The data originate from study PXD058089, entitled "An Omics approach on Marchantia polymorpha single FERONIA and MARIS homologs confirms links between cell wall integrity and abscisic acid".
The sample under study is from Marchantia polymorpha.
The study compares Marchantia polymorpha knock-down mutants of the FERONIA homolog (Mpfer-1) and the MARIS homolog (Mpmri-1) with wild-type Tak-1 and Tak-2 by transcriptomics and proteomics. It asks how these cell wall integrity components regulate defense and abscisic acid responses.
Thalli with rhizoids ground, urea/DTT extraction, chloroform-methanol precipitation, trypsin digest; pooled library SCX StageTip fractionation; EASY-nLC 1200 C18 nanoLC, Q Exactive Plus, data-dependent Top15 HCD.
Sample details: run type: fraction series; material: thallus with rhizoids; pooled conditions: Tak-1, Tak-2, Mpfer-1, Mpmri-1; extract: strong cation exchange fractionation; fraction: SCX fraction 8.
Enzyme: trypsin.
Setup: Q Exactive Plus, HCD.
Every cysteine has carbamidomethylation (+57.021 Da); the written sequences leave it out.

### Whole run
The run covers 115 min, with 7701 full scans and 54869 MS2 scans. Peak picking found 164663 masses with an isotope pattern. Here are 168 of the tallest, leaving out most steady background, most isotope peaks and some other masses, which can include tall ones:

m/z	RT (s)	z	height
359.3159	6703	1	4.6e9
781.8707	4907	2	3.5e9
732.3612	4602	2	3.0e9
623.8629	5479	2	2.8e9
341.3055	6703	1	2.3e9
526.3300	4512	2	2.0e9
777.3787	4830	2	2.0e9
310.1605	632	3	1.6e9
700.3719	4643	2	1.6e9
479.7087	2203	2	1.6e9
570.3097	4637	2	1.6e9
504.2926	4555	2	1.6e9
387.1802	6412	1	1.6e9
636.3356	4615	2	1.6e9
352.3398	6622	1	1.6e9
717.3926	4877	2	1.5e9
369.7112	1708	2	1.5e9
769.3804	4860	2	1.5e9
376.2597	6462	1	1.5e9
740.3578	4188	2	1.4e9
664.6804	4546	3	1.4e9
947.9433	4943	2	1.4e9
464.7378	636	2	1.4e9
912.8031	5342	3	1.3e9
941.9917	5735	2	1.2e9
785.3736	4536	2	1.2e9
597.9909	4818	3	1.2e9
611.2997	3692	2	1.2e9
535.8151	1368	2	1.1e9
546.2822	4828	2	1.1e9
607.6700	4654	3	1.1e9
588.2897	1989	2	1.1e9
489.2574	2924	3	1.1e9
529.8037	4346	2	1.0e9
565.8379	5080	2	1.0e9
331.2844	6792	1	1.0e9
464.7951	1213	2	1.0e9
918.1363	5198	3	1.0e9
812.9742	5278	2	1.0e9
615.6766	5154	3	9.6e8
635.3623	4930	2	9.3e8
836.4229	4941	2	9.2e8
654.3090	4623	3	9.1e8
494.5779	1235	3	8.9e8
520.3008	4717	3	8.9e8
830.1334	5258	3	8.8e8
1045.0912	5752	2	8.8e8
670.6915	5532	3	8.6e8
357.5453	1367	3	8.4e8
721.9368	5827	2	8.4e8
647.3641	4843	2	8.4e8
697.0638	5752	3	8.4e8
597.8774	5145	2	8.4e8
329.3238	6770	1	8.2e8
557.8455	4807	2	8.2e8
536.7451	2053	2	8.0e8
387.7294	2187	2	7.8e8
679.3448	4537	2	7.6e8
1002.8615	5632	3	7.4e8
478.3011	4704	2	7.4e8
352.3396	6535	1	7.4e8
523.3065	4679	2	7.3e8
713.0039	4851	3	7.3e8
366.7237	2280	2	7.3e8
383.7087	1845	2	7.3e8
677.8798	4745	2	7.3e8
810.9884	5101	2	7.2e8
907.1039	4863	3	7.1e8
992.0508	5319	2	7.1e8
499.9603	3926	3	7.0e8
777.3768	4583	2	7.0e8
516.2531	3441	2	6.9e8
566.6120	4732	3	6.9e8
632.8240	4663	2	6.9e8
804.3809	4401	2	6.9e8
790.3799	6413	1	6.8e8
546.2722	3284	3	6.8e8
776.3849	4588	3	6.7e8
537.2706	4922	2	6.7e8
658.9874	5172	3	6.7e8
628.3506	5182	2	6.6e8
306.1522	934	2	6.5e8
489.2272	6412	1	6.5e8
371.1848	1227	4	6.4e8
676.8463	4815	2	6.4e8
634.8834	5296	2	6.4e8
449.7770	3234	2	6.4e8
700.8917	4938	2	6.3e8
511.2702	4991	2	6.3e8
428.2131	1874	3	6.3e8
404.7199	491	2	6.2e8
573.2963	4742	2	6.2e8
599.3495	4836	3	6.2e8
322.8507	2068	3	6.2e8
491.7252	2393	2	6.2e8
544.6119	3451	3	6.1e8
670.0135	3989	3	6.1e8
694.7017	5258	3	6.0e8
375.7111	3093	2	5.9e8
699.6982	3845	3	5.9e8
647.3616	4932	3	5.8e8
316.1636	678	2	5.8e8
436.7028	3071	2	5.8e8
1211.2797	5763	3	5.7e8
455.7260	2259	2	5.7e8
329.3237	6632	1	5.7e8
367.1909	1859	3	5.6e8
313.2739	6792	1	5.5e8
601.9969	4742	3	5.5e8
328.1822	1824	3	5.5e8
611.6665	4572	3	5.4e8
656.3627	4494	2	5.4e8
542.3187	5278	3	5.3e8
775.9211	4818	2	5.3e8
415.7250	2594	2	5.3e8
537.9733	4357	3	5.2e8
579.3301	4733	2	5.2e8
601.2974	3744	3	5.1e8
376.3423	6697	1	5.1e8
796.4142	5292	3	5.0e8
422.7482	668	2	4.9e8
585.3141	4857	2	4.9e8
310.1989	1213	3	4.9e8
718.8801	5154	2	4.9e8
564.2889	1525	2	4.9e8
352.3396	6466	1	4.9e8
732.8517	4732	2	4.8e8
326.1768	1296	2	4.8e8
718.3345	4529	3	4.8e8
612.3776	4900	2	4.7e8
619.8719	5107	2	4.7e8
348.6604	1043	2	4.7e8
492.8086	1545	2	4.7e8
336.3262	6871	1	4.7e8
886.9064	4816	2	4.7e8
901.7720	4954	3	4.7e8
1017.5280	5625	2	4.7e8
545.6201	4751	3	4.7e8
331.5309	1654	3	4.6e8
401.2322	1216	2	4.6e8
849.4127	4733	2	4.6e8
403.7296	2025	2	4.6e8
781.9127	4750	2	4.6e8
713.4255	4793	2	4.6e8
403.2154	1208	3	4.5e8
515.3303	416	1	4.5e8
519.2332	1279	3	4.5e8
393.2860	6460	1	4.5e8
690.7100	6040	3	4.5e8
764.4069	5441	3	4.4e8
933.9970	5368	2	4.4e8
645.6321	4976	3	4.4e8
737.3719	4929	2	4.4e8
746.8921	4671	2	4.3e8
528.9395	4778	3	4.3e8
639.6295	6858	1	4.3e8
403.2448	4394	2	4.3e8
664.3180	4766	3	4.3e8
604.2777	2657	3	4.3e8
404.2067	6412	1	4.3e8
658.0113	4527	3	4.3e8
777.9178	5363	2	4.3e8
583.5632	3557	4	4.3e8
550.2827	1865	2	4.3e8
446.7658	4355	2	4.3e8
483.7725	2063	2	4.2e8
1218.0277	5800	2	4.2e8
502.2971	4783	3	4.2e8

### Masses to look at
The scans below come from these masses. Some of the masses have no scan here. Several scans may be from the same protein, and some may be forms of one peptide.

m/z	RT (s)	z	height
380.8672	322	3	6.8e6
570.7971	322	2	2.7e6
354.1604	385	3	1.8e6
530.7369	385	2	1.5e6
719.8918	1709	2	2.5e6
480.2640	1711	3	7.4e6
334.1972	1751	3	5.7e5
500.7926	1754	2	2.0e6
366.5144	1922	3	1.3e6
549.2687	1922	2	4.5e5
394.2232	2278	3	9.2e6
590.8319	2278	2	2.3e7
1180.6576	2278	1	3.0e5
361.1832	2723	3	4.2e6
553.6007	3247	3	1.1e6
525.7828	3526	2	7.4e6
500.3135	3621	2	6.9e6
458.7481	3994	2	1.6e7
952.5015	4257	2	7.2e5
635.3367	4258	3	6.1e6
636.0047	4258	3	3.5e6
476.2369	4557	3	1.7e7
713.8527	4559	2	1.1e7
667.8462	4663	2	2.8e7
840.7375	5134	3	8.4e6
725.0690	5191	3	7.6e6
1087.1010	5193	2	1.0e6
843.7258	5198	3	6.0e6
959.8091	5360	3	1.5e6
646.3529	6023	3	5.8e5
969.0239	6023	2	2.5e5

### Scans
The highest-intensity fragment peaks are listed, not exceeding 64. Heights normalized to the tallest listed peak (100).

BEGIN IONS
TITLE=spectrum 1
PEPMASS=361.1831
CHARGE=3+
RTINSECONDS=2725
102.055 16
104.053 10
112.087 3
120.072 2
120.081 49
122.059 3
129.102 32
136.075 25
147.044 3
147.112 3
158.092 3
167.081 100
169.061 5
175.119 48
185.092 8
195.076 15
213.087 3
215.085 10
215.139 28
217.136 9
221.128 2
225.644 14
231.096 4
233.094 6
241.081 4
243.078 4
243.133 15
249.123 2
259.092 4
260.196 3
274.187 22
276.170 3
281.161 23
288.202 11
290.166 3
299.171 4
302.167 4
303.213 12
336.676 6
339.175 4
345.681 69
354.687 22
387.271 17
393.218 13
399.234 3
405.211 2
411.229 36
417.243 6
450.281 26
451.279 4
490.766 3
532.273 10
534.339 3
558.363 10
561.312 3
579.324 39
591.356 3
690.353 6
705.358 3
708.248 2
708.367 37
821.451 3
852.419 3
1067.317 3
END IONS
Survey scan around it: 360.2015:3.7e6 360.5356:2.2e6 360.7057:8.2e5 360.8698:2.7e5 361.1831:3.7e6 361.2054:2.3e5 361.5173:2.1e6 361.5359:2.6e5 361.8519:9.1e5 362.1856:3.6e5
Peak assignments: 345.681 is y5-H2O^2; 120.081 is imm(F); 175.119 is y1; 579.324 is y4; 708.367 is y5; 411.229 is y6^2; 215.139 is internal-LE-CO; 450.281 is y3; 281.161 is y4-H2O^2; 354.687 is y5^2; 102.055 is a1; 243.133 is internal-LE; 225.644 is y3^2; 303.213 is y2; 104.053 is imm(M); 233.094 is a2; 690.353 is y5-H2O; 243.078 is b2-H2O; 231.096 is internal-EE-CO; 259.092 is internal-EE; 241.081 is internal-EE-H2O; 821.451 is y6; 290.166 is y4^2; 112.087 is imm(R-NH3); 276.170 is internal-FK; 158.092 is y1-NH3; 561.312 is y4-H2O; 405.211 is internal-EFK
Shortlist:
1) EMLEEFKR (near certain)
Protein: Signal recognition particle 54 kDa protein (AXG93_461s1210, A0A176VDV4)

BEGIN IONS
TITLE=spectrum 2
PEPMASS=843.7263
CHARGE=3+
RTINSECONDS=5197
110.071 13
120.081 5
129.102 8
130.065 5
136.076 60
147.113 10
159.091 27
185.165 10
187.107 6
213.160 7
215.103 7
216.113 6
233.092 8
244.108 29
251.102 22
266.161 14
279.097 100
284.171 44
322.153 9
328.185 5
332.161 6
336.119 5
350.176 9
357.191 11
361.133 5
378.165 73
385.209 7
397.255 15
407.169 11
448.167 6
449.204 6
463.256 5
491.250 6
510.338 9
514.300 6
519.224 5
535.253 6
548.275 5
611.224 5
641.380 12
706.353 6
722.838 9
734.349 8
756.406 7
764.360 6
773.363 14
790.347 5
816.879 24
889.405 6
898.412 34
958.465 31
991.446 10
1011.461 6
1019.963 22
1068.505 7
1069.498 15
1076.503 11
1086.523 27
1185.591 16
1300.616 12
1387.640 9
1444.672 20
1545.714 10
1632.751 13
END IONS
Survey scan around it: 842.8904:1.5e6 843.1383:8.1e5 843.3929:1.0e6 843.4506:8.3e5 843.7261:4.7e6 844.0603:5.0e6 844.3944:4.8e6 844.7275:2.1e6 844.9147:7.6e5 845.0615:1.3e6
Peak assignments: 279.097 is b2; 378.165 is b3; 136.076 is imm(Y); 284.171 is y2; 898.412 is y16^2; 958.465 is y8; 244.108 is internal-GW; 159.091 is imm(W); 1086.523 is y9; 816.879 is y15^2; 251.102 is a2; 1019.963 is y18^2; 1444.672 is y13; 1185.591 is y10; 397.255 is y3; 1069.498 is y9-NH3; 266.161 is y2-H2O; 773.363 is y14^2; 1632.751 is y15; 110.071 is imm(H); 641.380 is y5; 1300.616 is y11; 357.191 is internal-LGW; 407.169 is internal-GWY; 1076.503 is y19^2; 147.113 is y1; 185.165 is internal-VL-CO; 1545.714 is y14; 991.446 is y17^2; 722.838 is y13^2; 1387.640 is y12; 510.338 is y4; 129.102 is y1-H2O; 734.349 is b6; 385.209 is internal-DVLG; 213.160 is internal-VL; 215.103 is internal-DV; 756.406 is y6; 1068.505 is y9-H2O; 764.360 is y14-H2O^2; 889.405 is y16-H2O^2; 216.113 is internal-GW-CO; 187.107 is internal-DV-CO; 535.253 is y9-NH3^2; 706.353 is a6; 491.250 is b4; 328.185 is internal-DVL; 463.256 is a4; 548.275 is b5; 361.133 is internal-TGSD
Shortlist:
1) YDVLGWYSTGSDVQDSDMLIHK (near certain)
Protein: COP9 signalosome complex subunit 6 (AXG93_1774s1460, A0A176W4C4)

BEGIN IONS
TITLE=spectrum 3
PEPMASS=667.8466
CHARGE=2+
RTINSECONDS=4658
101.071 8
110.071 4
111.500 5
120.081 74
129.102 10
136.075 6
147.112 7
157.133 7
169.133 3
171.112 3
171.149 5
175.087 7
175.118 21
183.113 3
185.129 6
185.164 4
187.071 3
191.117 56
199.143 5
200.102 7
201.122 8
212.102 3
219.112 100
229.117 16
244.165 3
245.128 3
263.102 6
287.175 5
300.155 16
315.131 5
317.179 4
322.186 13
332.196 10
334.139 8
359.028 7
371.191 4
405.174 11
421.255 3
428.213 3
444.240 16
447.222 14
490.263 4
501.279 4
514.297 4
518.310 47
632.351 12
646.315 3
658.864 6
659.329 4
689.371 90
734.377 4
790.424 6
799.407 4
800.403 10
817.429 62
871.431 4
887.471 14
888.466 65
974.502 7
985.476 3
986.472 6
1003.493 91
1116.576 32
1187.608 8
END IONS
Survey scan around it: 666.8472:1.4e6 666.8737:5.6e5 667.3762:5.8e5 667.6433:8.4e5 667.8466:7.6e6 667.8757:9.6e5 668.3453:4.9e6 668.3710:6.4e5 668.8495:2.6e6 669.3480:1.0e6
Peak assignments: 219.112 is b2; 1003.493 is y9; 689.371 is y6; 120.081 is imm(F); 888.466 is y8; 817.429 is y7; 191.117 is a2; 518.310 is y4; 1116.576 is y10; 175.118 is y1; 300.155 is internal-ALD; 229.117 is internal-LD; 447.222 is b4; 322.186 is y2; 632.351 is y5; 800.403 is y7-NH3; 332.196 is b3; 201.122 is internal-LD-CO; 1187.608 is y11; 101.071 is imm(Q); 157.133 is internal-AL-CO; 200.102 is internal-AQ; 986.472 is y9-NH3; 185.129 is internal-AL; 315.131 is internal-DAQ; 501.279 is y4-NH3; 371.191 is internal-ALDA; 871.431 is y8-NH3; 659.329 is parent-NH3^2; 428.213 is internal-LDAQ; 187.071 is internal-DA; 985.476 is y9-H2O; 646.315 is b6; 421.255 is y3; 212.102 is internal-NP
Shortlist:
1) FALDAQGNPVFR (near certain)
Protein: DUF2470 domain-containing protein (Mp_1g03280, A0AAF6AL14)

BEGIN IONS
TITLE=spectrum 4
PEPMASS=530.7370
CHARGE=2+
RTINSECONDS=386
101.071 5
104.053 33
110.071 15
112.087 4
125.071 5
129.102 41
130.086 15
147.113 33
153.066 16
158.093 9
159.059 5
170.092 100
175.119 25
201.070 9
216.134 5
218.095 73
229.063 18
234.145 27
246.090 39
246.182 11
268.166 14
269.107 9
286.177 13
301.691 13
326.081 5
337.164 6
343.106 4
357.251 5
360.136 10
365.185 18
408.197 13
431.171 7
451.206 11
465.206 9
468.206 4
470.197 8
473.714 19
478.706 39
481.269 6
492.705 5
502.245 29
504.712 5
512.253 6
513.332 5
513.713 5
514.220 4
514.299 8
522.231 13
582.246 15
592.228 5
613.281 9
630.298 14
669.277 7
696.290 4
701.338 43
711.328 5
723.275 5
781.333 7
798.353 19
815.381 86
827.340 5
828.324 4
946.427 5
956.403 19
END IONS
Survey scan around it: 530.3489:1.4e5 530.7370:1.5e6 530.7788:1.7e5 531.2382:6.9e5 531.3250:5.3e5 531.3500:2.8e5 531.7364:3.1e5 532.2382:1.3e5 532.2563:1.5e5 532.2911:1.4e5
Peak assignments: 815.381 is y7; 218.095 is a2; 701.338 is y6; 129.102 is y1-H2O; 246.090 is b2; 147.113 is y1; 104.053 is imm(M); 502.245 is y4; 234.145 is y2; 473.714 is y8^2; 798.353 is y7-NH3; 365.185 is y3; 229.063 is b2-NH3; 130.086 is y1-NH3; 110.071 is imm(H); 630.298 is y5; 408.197 is y7^2; 451.206 is internal-NAQH; 360.136 is b3; 269.107 is internal-HM; 465.206 is y8-NH3^2; 613.281 is y5-NH3; 431.171 is b4; 337.164 is internal-AQH; 946.427 is y8; 101.071 is imm(Q); 216.134 is y2-H2O; 343.106 is b3-NH3; 696.290 is b6
Shortlist:
1) NMNAQHMSK (near certain)
Protein: Signal recognition particle 54 kDa protein (AXG93_461s1210, A0A176VDV4)

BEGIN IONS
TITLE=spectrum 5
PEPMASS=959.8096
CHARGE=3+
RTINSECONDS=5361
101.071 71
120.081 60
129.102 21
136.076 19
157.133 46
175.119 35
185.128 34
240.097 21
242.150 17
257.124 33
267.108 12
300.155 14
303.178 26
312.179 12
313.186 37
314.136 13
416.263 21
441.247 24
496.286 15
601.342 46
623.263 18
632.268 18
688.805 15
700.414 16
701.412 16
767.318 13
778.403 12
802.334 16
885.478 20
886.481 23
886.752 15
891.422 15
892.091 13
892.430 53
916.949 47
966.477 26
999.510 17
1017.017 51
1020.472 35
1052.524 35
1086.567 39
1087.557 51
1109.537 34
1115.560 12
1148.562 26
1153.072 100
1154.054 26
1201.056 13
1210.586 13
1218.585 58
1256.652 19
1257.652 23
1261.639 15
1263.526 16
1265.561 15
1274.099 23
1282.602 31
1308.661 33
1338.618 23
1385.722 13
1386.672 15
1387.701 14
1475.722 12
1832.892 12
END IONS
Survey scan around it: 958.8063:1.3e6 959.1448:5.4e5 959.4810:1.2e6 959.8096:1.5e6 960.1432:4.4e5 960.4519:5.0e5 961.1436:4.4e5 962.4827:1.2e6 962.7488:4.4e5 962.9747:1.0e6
Peak assignments: 1153.072 is y20^2; 101.071 is imm(Q); 1218.585 is y21^2; 892.430 is y7 M+1; 1017.017 is y17^2; 916.949 is y15^2; 157.133 is a2; 313.186 is b3; 175.119 is y1; 1020.472 is y8; 1052.524 is y18^2; 1109.537 is y19^2; 185.128 is b2; 257.124 is internal-QQ; 1282.602 is y22^2; 966.477 is y16^2; 1148.562 is y9; 441.247 is b4; 1274.099 is y22-NH3^2; 242.150 is internal-LQ; 891.422 is y7; 1261.639 is y10; 1475.722 is y12; 1832.892 is y15
Shortlist:
1) ALQQMSNATVIDEDVLKECLNEISR via the M+1 peak (near certain)
Protein: Signal recognition particle 54 kDa protein (AXG93_461s1210, A0A176VDV4)

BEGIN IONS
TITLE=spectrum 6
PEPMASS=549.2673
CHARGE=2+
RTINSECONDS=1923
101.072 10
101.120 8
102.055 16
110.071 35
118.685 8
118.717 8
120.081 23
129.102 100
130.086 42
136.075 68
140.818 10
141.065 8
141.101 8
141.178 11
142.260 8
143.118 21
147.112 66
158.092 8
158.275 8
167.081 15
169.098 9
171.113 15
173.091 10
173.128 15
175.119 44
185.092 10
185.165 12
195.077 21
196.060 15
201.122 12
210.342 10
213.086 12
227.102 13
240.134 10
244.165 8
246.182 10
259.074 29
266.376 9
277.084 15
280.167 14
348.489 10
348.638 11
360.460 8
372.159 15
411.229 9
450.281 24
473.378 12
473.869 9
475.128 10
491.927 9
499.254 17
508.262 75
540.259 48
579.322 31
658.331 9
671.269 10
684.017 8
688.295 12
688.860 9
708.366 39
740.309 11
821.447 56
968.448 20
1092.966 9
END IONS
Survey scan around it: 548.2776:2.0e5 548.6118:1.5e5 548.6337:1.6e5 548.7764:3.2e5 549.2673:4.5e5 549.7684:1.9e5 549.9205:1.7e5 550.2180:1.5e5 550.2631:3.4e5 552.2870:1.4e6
Against scan 1, this peptide measures about 15.99 Da heavier. Shared peaks include scan 1's y1, y3, y4, y5, y6 and y6^2.
Peak assignments: 821.447 is y6; 540.259 is parent-H2O^2; 175.119 is y1; 708.366 is y5; 579.322 is y4; 259.074 is b2-H2O; 450.281 is y3; 120.081 is imm(F); 102.055 is a1; 277.084 is b2; 372.159 is b3-H2O; 213.086 is b2-CH4SO; 411.229 is y6^2; 158.092 is y1-NH3
Shortlist:
1) EM[+15.9949]LEEFKR (near certain)
Protein: Signal recognition particle 54 kDa protein (AXG93_461s1210, A0A176VDV4)

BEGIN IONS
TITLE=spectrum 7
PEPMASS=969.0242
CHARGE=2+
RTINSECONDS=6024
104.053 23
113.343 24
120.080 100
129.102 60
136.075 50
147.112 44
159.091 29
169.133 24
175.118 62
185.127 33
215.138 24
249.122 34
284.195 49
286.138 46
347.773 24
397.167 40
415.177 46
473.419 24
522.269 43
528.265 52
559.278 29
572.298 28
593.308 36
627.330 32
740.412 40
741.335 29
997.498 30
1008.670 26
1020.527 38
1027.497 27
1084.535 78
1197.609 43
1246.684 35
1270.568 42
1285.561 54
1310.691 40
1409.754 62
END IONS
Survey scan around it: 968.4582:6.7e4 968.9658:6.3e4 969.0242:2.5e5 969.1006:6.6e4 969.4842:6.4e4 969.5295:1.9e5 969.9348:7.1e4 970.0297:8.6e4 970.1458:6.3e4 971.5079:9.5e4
Peak assignments: 1084.535 is y9; 175.118 is y1; 1409.754 is y12; 528.265 is b5; 136.075 is imm(Y); 284.195 is internal-VAI; 286.138 is internal-DVA; 415.177 is b4; 1197.609 is y10; 522.269 is y4; 740.412 is b7; 1310.691 is y11; 397.167 is b4-H2O; 593.308 is y5; 185.127 is internal-AI; 627.330 is b6; 997.498 is y8; 104.053 is imm(M)
Shortlist:
1) EDVAIVLISQYIASM[+15.9949]IR (near certain)
Protein: V-type proton ATPase subunit F (AXG93_1842s1070, A0A176WFH7)

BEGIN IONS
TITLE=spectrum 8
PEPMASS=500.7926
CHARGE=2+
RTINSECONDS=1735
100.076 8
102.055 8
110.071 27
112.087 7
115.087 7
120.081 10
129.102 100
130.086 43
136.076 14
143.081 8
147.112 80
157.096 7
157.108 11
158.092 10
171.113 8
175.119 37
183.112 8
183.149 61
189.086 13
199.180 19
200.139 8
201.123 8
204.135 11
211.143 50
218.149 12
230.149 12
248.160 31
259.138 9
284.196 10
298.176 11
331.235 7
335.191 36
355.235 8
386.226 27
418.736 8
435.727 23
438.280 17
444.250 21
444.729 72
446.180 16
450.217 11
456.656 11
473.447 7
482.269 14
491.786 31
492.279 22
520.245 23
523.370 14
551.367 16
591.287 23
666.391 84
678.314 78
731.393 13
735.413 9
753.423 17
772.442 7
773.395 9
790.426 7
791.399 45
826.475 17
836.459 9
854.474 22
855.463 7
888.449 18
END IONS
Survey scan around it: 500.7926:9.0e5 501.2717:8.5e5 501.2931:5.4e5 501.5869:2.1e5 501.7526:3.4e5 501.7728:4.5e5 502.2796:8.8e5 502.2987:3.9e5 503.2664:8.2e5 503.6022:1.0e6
Peak assignments: 129.102 is y1-H2O; 666.391 is b6; 147.112 is y1; 130.086 is y1-NH3; 335.191 is y3; 491.786 is parent-H2O^2; 248.160 is y2; 492.279 is parent-NH3^2; 854.474 is b8; 826.475 is a8; 438.280 is b4; 753.423 is b7; 551.367 is b5; 523.370 is a5; 731.393 is y7; 230.149 is y2-H2O; 450.217 is y4; 836.459 is b8-H2O; 735.413 is b7-H2O; 418.736 is b8-H2O^2; 112.087 is imm(R-NH3)
Shortlist:
1) RLPAIDSTK (near certain)
Protein: COP9 signalosome complex subunit 6 (AXG93_1774s1460, A0A176W4C4)

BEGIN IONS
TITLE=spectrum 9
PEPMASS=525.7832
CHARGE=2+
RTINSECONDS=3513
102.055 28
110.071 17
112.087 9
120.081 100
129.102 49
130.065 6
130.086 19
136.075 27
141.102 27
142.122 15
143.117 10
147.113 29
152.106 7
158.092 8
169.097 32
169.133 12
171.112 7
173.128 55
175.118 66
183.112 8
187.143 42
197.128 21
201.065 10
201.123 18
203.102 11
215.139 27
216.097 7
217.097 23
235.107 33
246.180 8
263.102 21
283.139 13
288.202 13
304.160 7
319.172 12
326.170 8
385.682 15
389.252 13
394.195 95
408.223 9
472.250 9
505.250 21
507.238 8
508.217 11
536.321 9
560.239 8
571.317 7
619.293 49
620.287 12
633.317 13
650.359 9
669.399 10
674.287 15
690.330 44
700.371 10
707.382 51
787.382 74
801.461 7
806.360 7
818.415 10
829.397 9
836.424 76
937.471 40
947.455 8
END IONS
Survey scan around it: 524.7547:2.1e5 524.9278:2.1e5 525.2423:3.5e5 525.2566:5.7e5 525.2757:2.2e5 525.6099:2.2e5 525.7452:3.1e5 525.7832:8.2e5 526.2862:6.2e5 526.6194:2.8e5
Peak assignments: 120.081 is imm(F); 836.424 is y7; 175.118 is y1; 707.382 is y6; 187.143 is a2; 937.471 is y8; 102.055 is imm(E); 215.139 is b2; 197.128 is b2-H2O; 288.202 is y2; 389.252 is y3; 818.415 is y7-H2O; 650.359 is y5; 536.321 is y4; 112.087 is imm(R-NH3); 326.170 is b3-H2O; 158.092 is y1-NH3
Shortlist:
1) LTEGNFTLR (near certain)
Protein: Signal recognition particle 54 kDa protein (AXG93_461s1210, A0A176VDV4)

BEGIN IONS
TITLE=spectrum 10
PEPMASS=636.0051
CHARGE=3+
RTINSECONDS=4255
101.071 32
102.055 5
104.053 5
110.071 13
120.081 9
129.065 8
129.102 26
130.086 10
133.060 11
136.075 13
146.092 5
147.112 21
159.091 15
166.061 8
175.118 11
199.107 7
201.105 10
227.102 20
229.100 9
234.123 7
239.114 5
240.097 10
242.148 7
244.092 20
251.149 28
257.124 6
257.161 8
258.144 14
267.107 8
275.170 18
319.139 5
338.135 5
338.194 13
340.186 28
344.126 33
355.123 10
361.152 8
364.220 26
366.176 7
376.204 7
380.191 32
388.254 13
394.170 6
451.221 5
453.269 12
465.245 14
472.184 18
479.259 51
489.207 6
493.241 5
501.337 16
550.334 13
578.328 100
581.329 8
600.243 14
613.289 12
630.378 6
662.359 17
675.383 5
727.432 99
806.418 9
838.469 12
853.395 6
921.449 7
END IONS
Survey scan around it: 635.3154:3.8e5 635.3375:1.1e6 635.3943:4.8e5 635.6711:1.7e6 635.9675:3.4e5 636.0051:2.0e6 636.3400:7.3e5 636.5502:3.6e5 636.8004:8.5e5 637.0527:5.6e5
Peak assignments: 578.328 is b5; 727.432 is y6; 479.259 is b4; 344.126 is internal-PMD; 380.191 is b3; 101.071 is imm(Q); 251.149 is b2; 340.186 is internal-PEL; 129.102 is y1-H2O; 364.220 is y6^2; 147.112 is y1; 227.102 is internal-PE; 244.092 is internal-DQ; 275.170 is y2; 472.184 is internal-PMDQ; 501.337 is y4; 465.245 is internal-HEVV; 600.243 is internal-PMDQQ; 258.144 is y2-NH3; 550.334 is a5; 388.254 is y3; 338.194 is b6^2; 110.071 is imm(H); 838.469 is y7-NH3; 453.269 is internal-PELL; 130.086 is y1-NH3; 201.105 is internal-PM-CO; 806.418 is b7; 229.100 is internal-PM; 267.107 is internal-HE; 581.329 is internal-PELLQ; 257.161 is y2-H2O; 242.148 is internal-LQ; 199.107 is internal-PE-CO; 921.449 is b8; 366.176 is internal-HEV; 630.378 is y5; 257.124 is internal-QQ; 104.053 is imm(M); 102.055 is imm(E); 239.114 is internal-HE-CO; 675.383 is b6
Shortlist:
1) IHEVVPMDQQPELLQK via the M+2 peak (near certain)
Protein: Signal recognition particle 54 kDa protein (AXG93_461s1210, A0A176VDV4)

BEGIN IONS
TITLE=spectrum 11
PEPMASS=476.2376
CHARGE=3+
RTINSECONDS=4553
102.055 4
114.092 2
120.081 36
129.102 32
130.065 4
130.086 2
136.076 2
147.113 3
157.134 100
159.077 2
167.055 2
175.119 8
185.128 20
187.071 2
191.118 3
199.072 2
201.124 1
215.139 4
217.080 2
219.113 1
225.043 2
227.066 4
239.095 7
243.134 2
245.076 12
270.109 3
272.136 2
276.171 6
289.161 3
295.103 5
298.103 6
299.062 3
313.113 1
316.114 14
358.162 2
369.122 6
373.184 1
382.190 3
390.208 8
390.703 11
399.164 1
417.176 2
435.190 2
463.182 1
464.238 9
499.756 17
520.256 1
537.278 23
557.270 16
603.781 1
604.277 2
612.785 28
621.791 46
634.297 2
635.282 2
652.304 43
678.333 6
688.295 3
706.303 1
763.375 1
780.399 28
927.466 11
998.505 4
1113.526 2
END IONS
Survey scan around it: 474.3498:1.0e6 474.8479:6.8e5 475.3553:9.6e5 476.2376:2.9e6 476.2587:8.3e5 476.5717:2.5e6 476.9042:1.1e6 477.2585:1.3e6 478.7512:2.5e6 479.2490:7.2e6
Peak assignments: 157.134 is a2; 621.791 is y10^2; 652.304 is y5; 120.081 is imm(F); 780.399 is y6; 612.785 is y10-H2O^2; 537.278 is y4; 185.128 is b2; 499.756 is y8^2; 557.270 is y9^2; 316.114 is internal-EDA; 245.076 is internal-ED; 390.703 is y6^2; 927.466 is y7; 464.238 is y7^2; 390.208 is y3; 175.119 is y1; 678.333 is y11^2; 276.171 is internal-FK; 298.103 is internal-EDA-H2O; 102.055 is imm(E); 227.066 is internal-ED-H2O; 998.505 is y8; 215.139 is internal-IE-CO; 191.118 is internal-AF-CO; 289.161 is y2; 382.190 is y6-NH3^2; 272.136 is y2-NH3; 217.080 is internal-ED-CO; 159.077 is internal-DA-CO; 1113.526 is y9; 243.134 is internal-IE; 187.071 is internal-DA; 358.162 is internal-IED; 635.282 is y5-NH3; 634.297 is y5-H2O; 463.182 is internal-EDAF; 373.184 is y3-NH3; 219.113 is internal-AF; 763.375 is y6-NH3; 520.256 is y4-NH3
Shortlist:
1) AIEDAFKDFTNR (near certain)
Protein: V-type proton ATPase subunit F (AXG93_1842s1070, A0A176WFH7)

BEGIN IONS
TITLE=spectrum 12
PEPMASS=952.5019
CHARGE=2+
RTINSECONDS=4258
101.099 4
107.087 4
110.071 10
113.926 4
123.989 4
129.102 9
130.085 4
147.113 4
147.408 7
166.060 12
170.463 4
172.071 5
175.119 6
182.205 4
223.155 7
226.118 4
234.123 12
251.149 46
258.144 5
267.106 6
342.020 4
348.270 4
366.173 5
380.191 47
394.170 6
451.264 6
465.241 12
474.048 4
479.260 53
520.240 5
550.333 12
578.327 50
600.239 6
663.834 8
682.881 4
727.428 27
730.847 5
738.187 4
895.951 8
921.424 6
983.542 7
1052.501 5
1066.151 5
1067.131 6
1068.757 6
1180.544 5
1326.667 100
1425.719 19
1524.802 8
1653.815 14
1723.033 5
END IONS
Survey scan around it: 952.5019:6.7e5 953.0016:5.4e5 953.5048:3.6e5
Peak assignments: 1326.667 is y11; 479.260 is b4; 578.327 is b5; 380.191 is b3; 251.149 is b2; 727.428 is y6; 1425.719 is y12; 550.333 is a5; 465.241 is internal-HEVV; 110.071 is imm(H); 129.102 is y1-H2O; 1524.802 is y13; 895.951 is y15^2; 663.834 is y11^2; 983.542 is y8; 223.155 is a2; 600.239 is internal-PMDQQ; 451.264 is a4; 267.106 is internal-HE; 366.173 is internal-HEV; 258.144 is y2-NH3; 226.118 is internal-QP; 130.085 is y1-NH3; 147.113 is y1
Shortlist:
1) IHEVVPMDQQPELLQK (near certain)
Protein: Signal recognition particle 54 kDa protein (AXG93_461s1210, A0A176VDV4)

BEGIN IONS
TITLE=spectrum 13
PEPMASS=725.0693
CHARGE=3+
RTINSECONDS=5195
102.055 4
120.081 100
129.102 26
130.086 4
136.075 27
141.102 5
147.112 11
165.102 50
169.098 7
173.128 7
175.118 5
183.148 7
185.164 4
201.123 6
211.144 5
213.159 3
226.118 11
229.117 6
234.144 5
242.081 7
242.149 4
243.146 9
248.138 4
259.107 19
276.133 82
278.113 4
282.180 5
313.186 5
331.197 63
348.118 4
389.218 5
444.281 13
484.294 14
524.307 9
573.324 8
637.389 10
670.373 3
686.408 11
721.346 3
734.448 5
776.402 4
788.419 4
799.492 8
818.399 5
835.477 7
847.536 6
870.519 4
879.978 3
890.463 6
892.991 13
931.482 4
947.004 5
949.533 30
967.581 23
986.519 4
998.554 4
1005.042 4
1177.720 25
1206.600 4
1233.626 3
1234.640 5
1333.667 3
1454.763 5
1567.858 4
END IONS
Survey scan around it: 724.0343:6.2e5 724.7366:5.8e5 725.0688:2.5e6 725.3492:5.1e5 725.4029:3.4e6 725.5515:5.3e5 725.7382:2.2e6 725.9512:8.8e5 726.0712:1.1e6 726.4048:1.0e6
Peak assignments: 120.081 is imm(F); 276.133 is b2; 331.197 is y3; 949.533 is y17^2; 136.075 is imm(Y); 129.102 is y1-H2O; 1177.720 is y11; 967.581 is y9; 259.107 is b2-NH3; 484.294 is y9^2; 444.281 is y4; 892.991 is y16^2; 686.408 is y6; 147.112 is y1; 637.389 is internal-PAILEI; 524.307 is internal-PAILE; 243.146 is internal-NK; 799.492 is y7; 573.324 is y5; 835.477 is y15^2; 169.098 is internal-PA; 183.148 is internal-PL-CO; 201.123 is internal-ID-CO; 229.117 is internal-ID; 282.180 is internal-LPA; 313.186 is y3-H2O; 211.144 is internal-PL; 234.144 is y2; 389.218 is b3; 141.102 is internal-PA-CO; 248.138 is a2; 1005.042 is b18-H2O^2; 130.086 is y1-NH3; 242.149 is internal-QI; 102.055 is imm(E); 278.113 is internal-YN
Shortlist:
1) FQIDSYNKPLPAILEIPSK (near certain)
Protein: V-type proton ATPase subunit F (AXG93_1842s1070, A0A176WFH7)

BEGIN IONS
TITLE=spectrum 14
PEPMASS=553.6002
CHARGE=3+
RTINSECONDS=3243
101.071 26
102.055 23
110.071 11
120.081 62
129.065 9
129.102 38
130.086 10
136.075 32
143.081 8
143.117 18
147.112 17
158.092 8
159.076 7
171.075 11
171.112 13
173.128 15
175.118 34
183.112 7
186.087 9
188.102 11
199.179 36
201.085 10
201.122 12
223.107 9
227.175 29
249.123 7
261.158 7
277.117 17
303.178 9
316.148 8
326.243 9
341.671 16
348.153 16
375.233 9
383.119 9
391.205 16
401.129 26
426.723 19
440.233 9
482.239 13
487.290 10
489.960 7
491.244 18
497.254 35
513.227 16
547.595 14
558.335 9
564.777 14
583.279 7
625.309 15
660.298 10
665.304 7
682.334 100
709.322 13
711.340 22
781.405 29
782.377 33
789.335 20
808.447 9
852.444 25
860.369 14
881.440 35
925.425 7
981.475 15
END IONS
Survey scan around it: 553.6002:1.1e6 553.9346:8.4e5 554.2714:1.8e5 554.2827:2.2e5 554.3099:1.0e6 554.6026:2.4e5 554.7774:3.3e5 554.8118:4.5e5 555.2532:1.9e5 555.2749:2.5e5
Peak assignments: 682.334 is y6; 120.081 is imm(F); 497.254 is y4; 175.118 is y1; 781.405 is y7; 101.071 is a1; 401.129 is b4-NH3; 852.444 is y8; 102.055 is imm(E); 789.335 is b7-H2O; 426.723 is y8^2; 143.117 is internal-AV-CO; 491.244 is y9^2; 277.117 is internal-FE; 341.671 is y6^2; 391.205 is y7^2; 348.153 is internal-FEA; 513.227 is b5-H2O; 981.475 is y9; 625.309 is y5; 860.369 is b8-H2O; 547.595 is parent-H2O^3; 564.777 is y10^2; 171.112 is internal-AV; 482.239 is y9-H2O^2; 110.071 is imm(H); 188.102 is a2; 201.085 is internal-EA; 660.298 is b6-H2O; 303.178 is y2; 440.233 is y3; 186.087 is internal-GQ; 158.092 is y1-NH3; 316.148 is internal-SDL; 249.123 is internal-FE-CO; 261.158 is internal-LF; 665.304 is y6-NH3
Shortlist:
1) QSSDLFEAVGQGHQR (near certain)
Protein: Autophagy-related protein 13 N-terminal domain-containing protein (AXG93_3016s1330, A0A176WC37)

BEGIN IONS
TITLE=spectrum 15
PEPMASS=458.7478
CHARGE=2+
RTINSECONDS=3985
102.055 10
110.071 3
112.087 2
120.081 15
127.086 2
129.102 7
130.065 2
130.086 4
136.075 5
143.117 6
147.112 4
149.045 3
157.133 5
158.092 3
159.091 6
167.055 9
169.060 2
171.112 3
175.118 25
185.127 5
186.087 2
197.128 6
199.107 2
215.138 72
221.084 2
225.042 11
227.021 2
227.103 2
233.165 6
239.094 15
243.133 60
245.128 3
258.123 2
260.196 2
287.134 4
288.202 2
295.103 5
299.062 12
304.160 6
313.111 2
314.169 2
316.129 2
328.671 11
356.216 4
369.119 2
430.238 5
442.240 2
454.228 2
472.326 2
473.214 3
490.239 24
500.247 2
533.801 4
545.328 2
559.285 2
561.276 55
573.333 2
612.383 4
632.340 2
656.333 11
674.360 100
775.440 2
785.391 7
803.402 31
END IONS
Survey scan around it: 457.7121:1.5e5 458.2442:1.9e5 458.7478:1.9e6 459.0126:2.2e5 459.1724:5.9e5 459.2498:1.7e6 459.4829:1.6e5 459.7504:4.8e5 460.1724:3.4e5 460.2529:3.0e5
Peak assignments: 674.360 is y5; 215.138 is a2; 243.133 is b2; 561.276 is y4; 803.402 is y6; 175.118 is y1; 490.239 is y3; 102.055 is imm(E); 785.391 is y6-H2O; 304.160 is y2; 159.091 is imm(W); 185.127 is internal-IA; 157.133 is internal-IA-CO; 287.134 is y2-NH3; 356.216 is b3; 473.214 is y3-NH3; 158.092 is y1-NH3; 316.129 is internal-WE; 258.123 is internal-AW; 112.087 is imm(R-NH3); 500.247 is internal-EIAW; 314.169 is internal-EIA
Shortlist:
1) LEIAWER (near certain)
Protein: DUF2470 domain-containing protein (Mp_1g03280, A0AAF6AL14)

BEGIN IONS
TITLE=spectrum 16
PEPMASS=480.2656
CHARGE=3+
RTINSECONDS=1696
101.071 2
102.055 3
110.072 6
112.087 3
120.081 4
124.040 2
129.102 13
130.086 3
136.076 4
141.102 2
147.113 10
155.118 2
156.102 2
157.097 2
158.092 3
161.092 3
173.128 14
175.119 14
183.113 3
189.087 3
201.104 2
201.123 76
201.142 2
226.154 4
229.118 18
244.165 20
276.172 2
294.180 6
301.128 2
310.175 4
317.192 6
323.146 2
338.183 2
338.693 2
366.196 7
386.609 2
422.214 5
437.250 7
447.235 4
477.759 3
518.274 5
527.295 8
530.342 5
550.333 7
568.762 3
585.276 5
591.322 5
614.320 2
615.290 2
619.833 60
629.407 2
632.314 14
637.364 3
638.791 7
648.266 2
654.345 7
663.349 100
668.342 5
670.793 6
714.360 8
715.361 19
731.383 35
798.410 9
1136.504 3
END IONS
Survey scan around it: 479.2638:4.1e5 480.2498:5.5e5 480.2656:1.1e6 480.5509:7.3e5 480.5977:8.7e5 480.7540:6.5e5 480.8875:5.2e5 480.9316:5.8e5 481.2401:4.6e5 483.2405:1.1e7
Peak assignments: 663.349 is y13^2; 201.123 is b2; 619.833 is y12^2; 173.128 is a2; 175.119 is y1; 798.410 is y8; 527.295 is y10^2; 654.345 is y13-H2O^2; 317.192 is y3; 591.322 is y11^2; 183.113 is b2-H2O; 477.759 is y9^2; 158.092 is y1-NH3; 112.087 is imm(R-NH3); 102.055 is imm(E); 614.320 is y6; 101.071 is imm(Q)
Shortlist:
1) LSGQVRPSPAEAAR (near certain)
Protein: DUF2470 domain-containing protein (Mp_1g03280, A0AAF6AL14)
Likely co-fragmented peptide: DIVNAHYK (2+, m/z 480.25): 147.113 is y1; 229.118 is b2; 310.175 is y2; 447.235 is y3; 518.274 is y4; 632.314 is y5; 731.383 is y6

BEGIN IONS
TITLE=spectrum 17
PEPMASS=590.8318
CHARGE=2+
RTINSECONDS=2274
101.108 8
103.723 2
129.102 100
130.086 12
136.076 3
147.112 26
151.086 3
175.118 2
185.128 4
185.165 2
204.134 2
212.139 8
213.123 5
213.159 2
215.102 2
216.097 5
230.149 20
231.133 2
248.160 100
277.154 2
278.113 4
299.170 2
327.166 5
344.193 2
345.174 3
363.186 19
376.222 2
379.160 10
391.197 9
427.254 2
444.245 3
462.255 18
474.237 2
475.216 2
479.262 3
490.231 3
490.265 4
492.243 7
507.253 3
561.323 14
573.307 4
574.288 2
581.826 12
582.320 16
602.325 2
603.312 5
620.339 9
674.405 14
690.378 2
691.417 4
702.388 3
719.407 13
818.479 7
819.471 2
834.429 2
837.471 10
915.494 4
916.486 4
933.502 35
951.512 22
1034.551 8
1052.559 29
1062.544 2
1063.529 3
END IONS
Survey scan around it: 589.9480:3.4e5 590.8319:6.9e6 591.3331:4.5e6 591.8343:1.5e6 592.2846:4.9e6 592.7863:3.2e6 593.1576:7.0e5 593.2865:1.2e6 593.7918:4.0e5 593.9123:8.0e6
Peak assignments: 129.102 is y1-H2O; 248.160 is y2; 933.502 is b8; 1052.559 is y9; 147.112 is y1; 951.512 is y8; 230.149 is b2; 363.186 is y3; 462.255 is y4; 582.320 is parent-NH3^2; 561.323 is y5; 674.405 is y6; 719.407 is b6; 130.086 is y1-NH3; 581.826 is parent-H2O^2; 837.471 is y7; 379.160 is internal-TNY; 620.339 is b5; 391.197 is internal-NYL; 101.108 is a1; 1034.551 is b9; 212.139 is b2-H2O; 492.243 is internal-TNYL; 818.479 is b7; 327.166 is b3-NH3; 216.097 is internal-TN; 603.312 is b5-NH3; 213.123 is b2-NH3; 490.265 is internal-NYLV; 278.113 is internal-NY; 915.494 is b8-H2O; 691.417 is a6; 507.253 is b4; 479.262 is a4; 490.231 is b4-NH3; 444.245 is y4-H2O; 345.174 is y3-H2O; 136.076 is imm(Y); 215.102 is internal-VD; 213.159 is internal-LV; 344.193 is b3; 185.165 is internal-LV-CO; 277.154 is internal-YL; 231.133 is y2-NH3; 427.254 is internal-LVVD; 376.222 is internal-YLV; 602.325 is b5-H2O
Shortlist:
1) KTNYLVVDTK (near certain)
Protein: V-type proton ATPase subunit F (AXG93_1842s1070, A0A176WFH7)

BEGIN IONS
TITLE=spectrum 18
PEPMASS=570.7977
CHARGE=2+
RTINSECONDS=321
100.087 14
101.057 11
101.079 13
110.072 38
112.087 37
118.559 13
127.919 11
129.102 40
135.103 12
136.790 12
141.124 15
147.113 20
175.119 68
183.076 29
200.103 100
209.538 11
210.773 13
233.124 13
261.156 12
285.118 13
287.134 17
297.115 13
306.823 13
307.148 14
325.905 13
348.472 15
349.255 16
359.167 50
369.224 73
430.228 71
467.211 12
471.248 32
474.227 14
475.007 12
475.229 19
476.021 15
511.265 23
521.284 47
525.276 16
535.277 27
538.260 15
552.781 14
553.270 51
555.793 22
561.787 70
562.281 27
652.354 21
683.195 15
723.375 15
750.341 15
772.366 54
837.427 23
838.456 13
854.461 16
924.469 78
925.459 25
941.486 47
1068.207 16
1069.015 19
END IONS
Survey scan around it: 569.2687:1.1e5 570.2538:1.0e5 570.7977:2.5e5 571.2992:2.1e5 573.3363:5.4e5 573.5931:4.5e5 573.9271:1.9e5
Peak assignments: 200.103 is b2; 924.469 is y10-NH3; 369.224 is y3; 561.787 is parent-H2O^2; 175.119 is y1; 772.366 is b9; 941.486 is y10; 112.087 is imm(R-NH3); 471.248 is y10^2; 183.076 is b2-NH3; 562.281 is parent-NH3^2; 535.277 is y11^2; 837.427 is y9-NH3; 652.354 is y6-NH3; 475.229 is b11-NH3^2; 287.134 is b3; 854.461 is y9
Shortlist:
1) AQSGGASGRPPR (very likely)
Protein: COP9 signalosome complex subunit 6 (AXG93_1774s1460, A0A176W4C4)

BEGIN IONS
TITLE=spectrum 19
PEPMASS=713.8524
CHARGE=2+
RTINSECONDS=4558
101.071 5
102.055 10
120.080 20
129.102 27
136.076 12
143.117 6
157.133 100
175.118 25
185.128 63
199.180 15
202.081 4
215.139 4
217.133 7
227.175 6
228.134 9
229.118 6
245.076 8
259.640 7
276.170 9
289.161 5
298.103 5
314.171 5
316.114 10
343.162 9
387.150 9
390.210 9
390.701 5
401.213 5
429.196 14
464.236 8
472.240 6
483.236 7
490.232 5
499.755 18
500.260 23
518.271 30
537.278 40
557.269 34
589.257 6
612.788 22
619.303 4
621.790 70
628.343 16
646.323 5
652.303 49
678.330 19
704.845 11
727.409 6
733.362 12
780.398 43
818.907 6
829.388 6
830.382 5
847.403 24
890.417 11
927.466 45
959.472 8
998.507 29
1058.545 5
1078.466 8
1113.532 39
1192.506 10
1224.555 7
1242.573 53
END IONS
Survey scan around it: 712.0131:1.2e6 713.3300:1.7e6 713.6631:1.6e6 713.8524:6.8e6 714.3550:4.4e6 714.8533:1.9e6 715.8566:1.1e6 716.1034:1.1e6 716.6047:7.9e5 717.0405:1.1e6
Same neutral mass as scan 11, at another charge and at about the same time. The peaks in common include that scan's y7, y7^2, y8, y8^2, y9, y9^2, y10^2 and y11^2.
Peak assignments: 157.133 is a2; 621.790 is y10^2; 185.128 is b2; 1242.573 is y10; 652.303 is y5; 927.466 is y7; 780.398 is y6; 537.278 is y4; 1113.532 is y9; 557.269 is y9^2; 998.507 is y8; 175.118 is y1; 612.788 is y10-H2O^2; 120.080 is imm(F); 678.330 is y11^2; 499.755 is y8^2; 429.196 is b4; 890.417 is b8; 704.845 is parent-H2O^2; 102.055 is imm(E); 316.114 is internal-EDA; 390.210 is y3; 276.170 is internal-FK; 245.076 is internal-ED; 464.236 is y7^2; 1224.555 is y10-H2O; 289.161 is y2; 314.171 is b3; 298.103 is internal-EDA-H2O; 390.701 is y6^2
Shortlist:
1) AIEDAFKDFTNR (near certain)
Protein: V-type proton ATPase subunit F (AXG93_1842s1070, A0A176WFH7)

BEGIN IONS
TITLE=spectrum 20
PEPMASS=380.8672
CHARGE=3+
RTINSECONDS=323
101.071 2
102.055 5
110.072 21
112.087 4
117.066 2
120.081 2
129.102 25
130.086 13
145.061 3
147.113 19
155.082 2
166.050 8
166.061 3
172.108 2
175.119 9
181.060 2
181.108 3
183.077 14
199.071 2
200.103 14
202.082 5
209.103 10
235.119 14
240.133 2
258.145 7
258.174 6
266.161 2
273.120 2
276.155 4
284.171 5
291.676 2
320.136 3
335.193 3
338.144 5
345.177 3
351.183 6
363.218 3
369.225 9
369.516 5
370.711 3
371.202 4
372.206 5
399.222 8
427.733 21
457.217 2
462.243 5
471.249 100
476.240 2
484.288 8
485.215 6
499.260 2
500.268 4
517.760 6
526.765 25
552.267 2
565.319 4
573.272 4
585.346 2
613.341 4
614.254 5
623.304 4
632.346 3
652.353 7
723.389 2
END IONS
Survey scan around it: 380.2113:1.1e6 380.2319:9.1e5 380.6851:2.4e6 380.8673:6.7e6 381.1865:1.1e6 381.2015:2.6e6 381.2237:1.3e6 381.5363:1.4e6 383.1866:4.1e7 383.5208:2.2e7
The same neutral mass as scan 18, at another charge and at about the same time. Shared peaks include that scan's b2, y1, y3 and y10^2.
Peak assignments: 471.249 is y10^2; 526.765 is y11-NH3^2; 427.733 is y9^2; 183.077 is b2-NH3; 200.103 is b2; 369.225 is y3; 175.119 is y1; 399.222 is y8^2; 652.353 is y6-NH3; 202.082 is internal-SGG; 462.243 is y10-H2O^2; 112.087 is imm(R-NH3); 565.319 is y5-NH3; 335.193 is y6^2; 370.711 is y7^2; 145.061 is internal-SG; 101.071 is imm(Q); 291.676 is y5^2; 172.108 is a2; 723.389 is y7-NH3; 117.066 is internal-SG-CO; 273.120 is internal-QSG
Shortlist:
1) AQSGGASGRPPR (near certain)
Protein: COP9 signalosome complex subunit 6 (AXG93_1774s1460, A0A176W4C4)

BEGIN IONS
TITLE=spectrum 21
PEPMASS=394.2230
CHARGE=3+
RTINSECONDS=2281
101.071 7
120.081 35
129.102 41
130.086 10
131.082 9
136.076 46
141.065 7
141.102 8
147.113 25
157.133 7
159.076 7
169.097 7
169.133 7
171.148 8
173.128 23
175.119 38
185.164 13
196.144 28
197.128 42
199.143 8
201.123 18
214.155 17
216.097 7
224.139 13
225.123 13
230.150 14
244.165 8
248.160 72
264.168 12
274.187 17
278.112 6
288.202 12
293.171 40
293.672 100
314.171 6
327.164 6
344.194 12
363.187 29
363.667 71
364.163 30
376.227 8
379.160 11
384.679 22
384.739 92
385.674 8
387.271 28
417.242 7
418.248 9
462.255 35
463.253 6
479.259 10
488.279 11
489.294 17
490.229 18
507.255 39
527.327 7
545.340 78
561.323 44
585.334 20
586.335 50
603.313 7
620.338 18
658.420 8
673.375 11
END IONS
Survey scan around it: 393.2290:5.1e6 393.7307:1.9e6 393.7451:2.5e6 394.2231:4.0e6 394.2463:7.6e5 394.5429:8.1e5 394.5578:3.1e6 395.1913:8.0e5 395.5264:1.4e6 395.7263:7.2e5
Same neutral mass as scan 17, at another charge and at about the same time. Shared peaks include that scan's b3, b4, b5, y1, y2, y3, y4 and y5.
Peak assignments: 248.160 is y2; 136.076 is imm(Y); 561.323 is y5; 129.102 is y1-H2O; 507.255 is b4; 462.255 is y4; 363.187 is y3; 147.113 is y1; 620.338 is b5; 490.229 is b4-NH3; 230.150 is b2; 344.194 is b3; 379.160 is internal-TNY; 479.259 is a4; 130.086 is y1-NH3; 603.313 is b5-NH3; 327.164 is b3-NH3; 314.171 is internal-VVD
Shortlist:
1) KTNYLVVDTK (near certain)
Protein: V-type proton ATPase subunit F (AXG93_1842s1070, A0A176WFH7)

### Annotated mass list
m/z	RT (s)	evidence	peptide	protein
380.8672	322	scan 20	AQSGGASGRPPR	COP9 signalosome complex subunit 6 (A0A176W4C4)
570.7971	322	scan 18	AQSGGASGRPPR	COP9 signalosome complex subunit 6 (A0A176W4C4)
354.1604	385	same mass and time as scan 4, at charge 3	NMNAQHMSK	Signal recognition particle 54 kDa protein (A0A176VDV4)
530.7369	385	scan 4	NMNAQHMSK	Signal recognition particle 54 kDa protein (A0A176VDV4)
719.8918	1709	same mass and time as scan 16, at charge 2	LSGQVRPSPAEAAR	DUF2470 domain-containing protein (A0AAF6AL14)
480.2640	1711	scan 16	LSGQVRPSPAEAAR	DUF2470 domain-containing protein (A0AAF6AL14)
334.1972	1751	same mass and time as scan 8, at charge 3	RLPAIDSTK	COP9 signalosome complex subunit 6 (A0A176W4C4)
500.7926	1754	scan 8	RLPAIDSTK	COP9 signalosome complex subunit 6 (A0A176W4C4)
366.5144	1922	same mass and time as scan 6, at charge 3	EM[+15.9949]LEEFKR	Signal recognition particle 54 kDa protein (A0A176VDV4)
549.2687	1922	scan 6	EM[+15.9949]LEEFKR	Signal recognition particle 54 kDa protein (A0A176VDV4)
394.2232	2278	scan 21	KTNYLVVDTK	V-type proton ATPase subunit F (A0A176WFH7)
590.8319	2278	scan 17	KTNYLVVDTK	V-type proton ATPase subunit F (A0A176WFH7)
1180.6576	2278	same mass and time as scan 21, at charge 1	KTNYLVVDTK	V-type proton ATPase subunit F (A0A176WFH7)
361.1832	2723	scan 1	EMLEEFKR	Signal recognition particle 54 kDa protein (A0A176VDV4)
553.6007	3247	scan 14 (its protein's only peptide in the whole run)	QSSDLFEAVGQGHQR	Autophagy-related protein 13 N-terminal domain-containing protein (A0A176WC37) (rests on one peptide)
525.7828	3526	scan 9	LTEGNFTLR	Signal recognition particle 54 kDa protein (A0A176VDV4)
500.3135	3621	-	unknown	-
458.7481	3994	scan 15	LEIAWER	DUF2470 domain-containing protein (A0AAF6AL14)
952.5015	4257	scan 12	IHEVVPMDQQPELLQK	Signal recognition particle 54 kDa protein (A0A176VDV4)
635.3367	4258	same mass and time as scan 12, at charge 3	IHEVVPMDQQPELLQK	Signal recognition particle 54 kDa protein (A0A176VDV4)
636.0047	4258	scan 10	IHEVVPMDQQPELLQK via the M+2 peak	Signal recognition particle 54 kDa protein (A0A176VDV4)
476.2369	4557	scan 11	AIEDAFKDFTNR	V-type proton ATPase subunit F (A0A176WFH7)
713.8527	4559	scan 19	AIEDAFKDFTNR	V-type proton ATPase subunit F (A0A176WFH7)
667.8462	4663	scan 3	FALDAQGNPVFR	DUF2470 domain-containing protein (A0AAF6AL14)
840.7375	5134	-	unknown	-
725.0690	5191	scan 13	FQIDSYNKPLPAILEIPSK	V-type proton ATPase subunit F (A0A176WFH7)
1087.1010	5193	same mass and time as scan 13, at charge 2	FQIDSYNKPLPAILEIPSK	V-type proton ATPase subunit F (A0A176WFH7)
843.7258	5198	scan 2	YDVLGWYSTGSDVQDSDMLIHK	COP9 signalosome complex subunit 6 (A0A176W4C4)
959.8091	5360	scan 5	ALQQMSNATVIDEDVLKECLNEISR via the M+1 peak	Signal recognition particle 54 kDa protein (A0A176VDV4)
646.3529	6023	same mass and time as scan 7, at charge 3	EDVAIVLISQYIASM[+15.9949]IR	V-type proton ATPase subunit F (A0A176WFH7)
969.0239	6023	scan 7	EDVAIVLISQYIASM[+15.9949]IR	V-type proton ATPase subunit F (A0A176WFH7)

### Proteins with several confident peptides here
- Scans 1, 4, 5, 6, 9, 10 and 12: 5 peptides of Signal recognition particle 54 kDa protein (AXG93_461s1210, A0A176VDV4). These scans cover residues 13-37, 307-331, 418-425 and 450-458 of its 495 residues.
- Scans 2, 8, 18 and 20: 3 peptides of COP9 signalosome complex subunit 6 (AXG93_1774s1460, A0A176W4C4). These scans cover residues 28-39, 89-110 and 239-247 of its 300 residues.
- Scans 3, 15 and 16: 3 peptides of DUF2470 domain-containing protein (Mp_1g03280, A0AAF6AL14). These scans cover residues 96-109, 137-148 and 199-205 of its 360 residues.
- Scans 7, 11, 13, 17, 19 and 21: 4 peptides of V-type proton ATPase subunit F (AXG93_1842s1070, A0A176WFH7). These scans cover residues 39-48 and 53-100 of its 128 residues.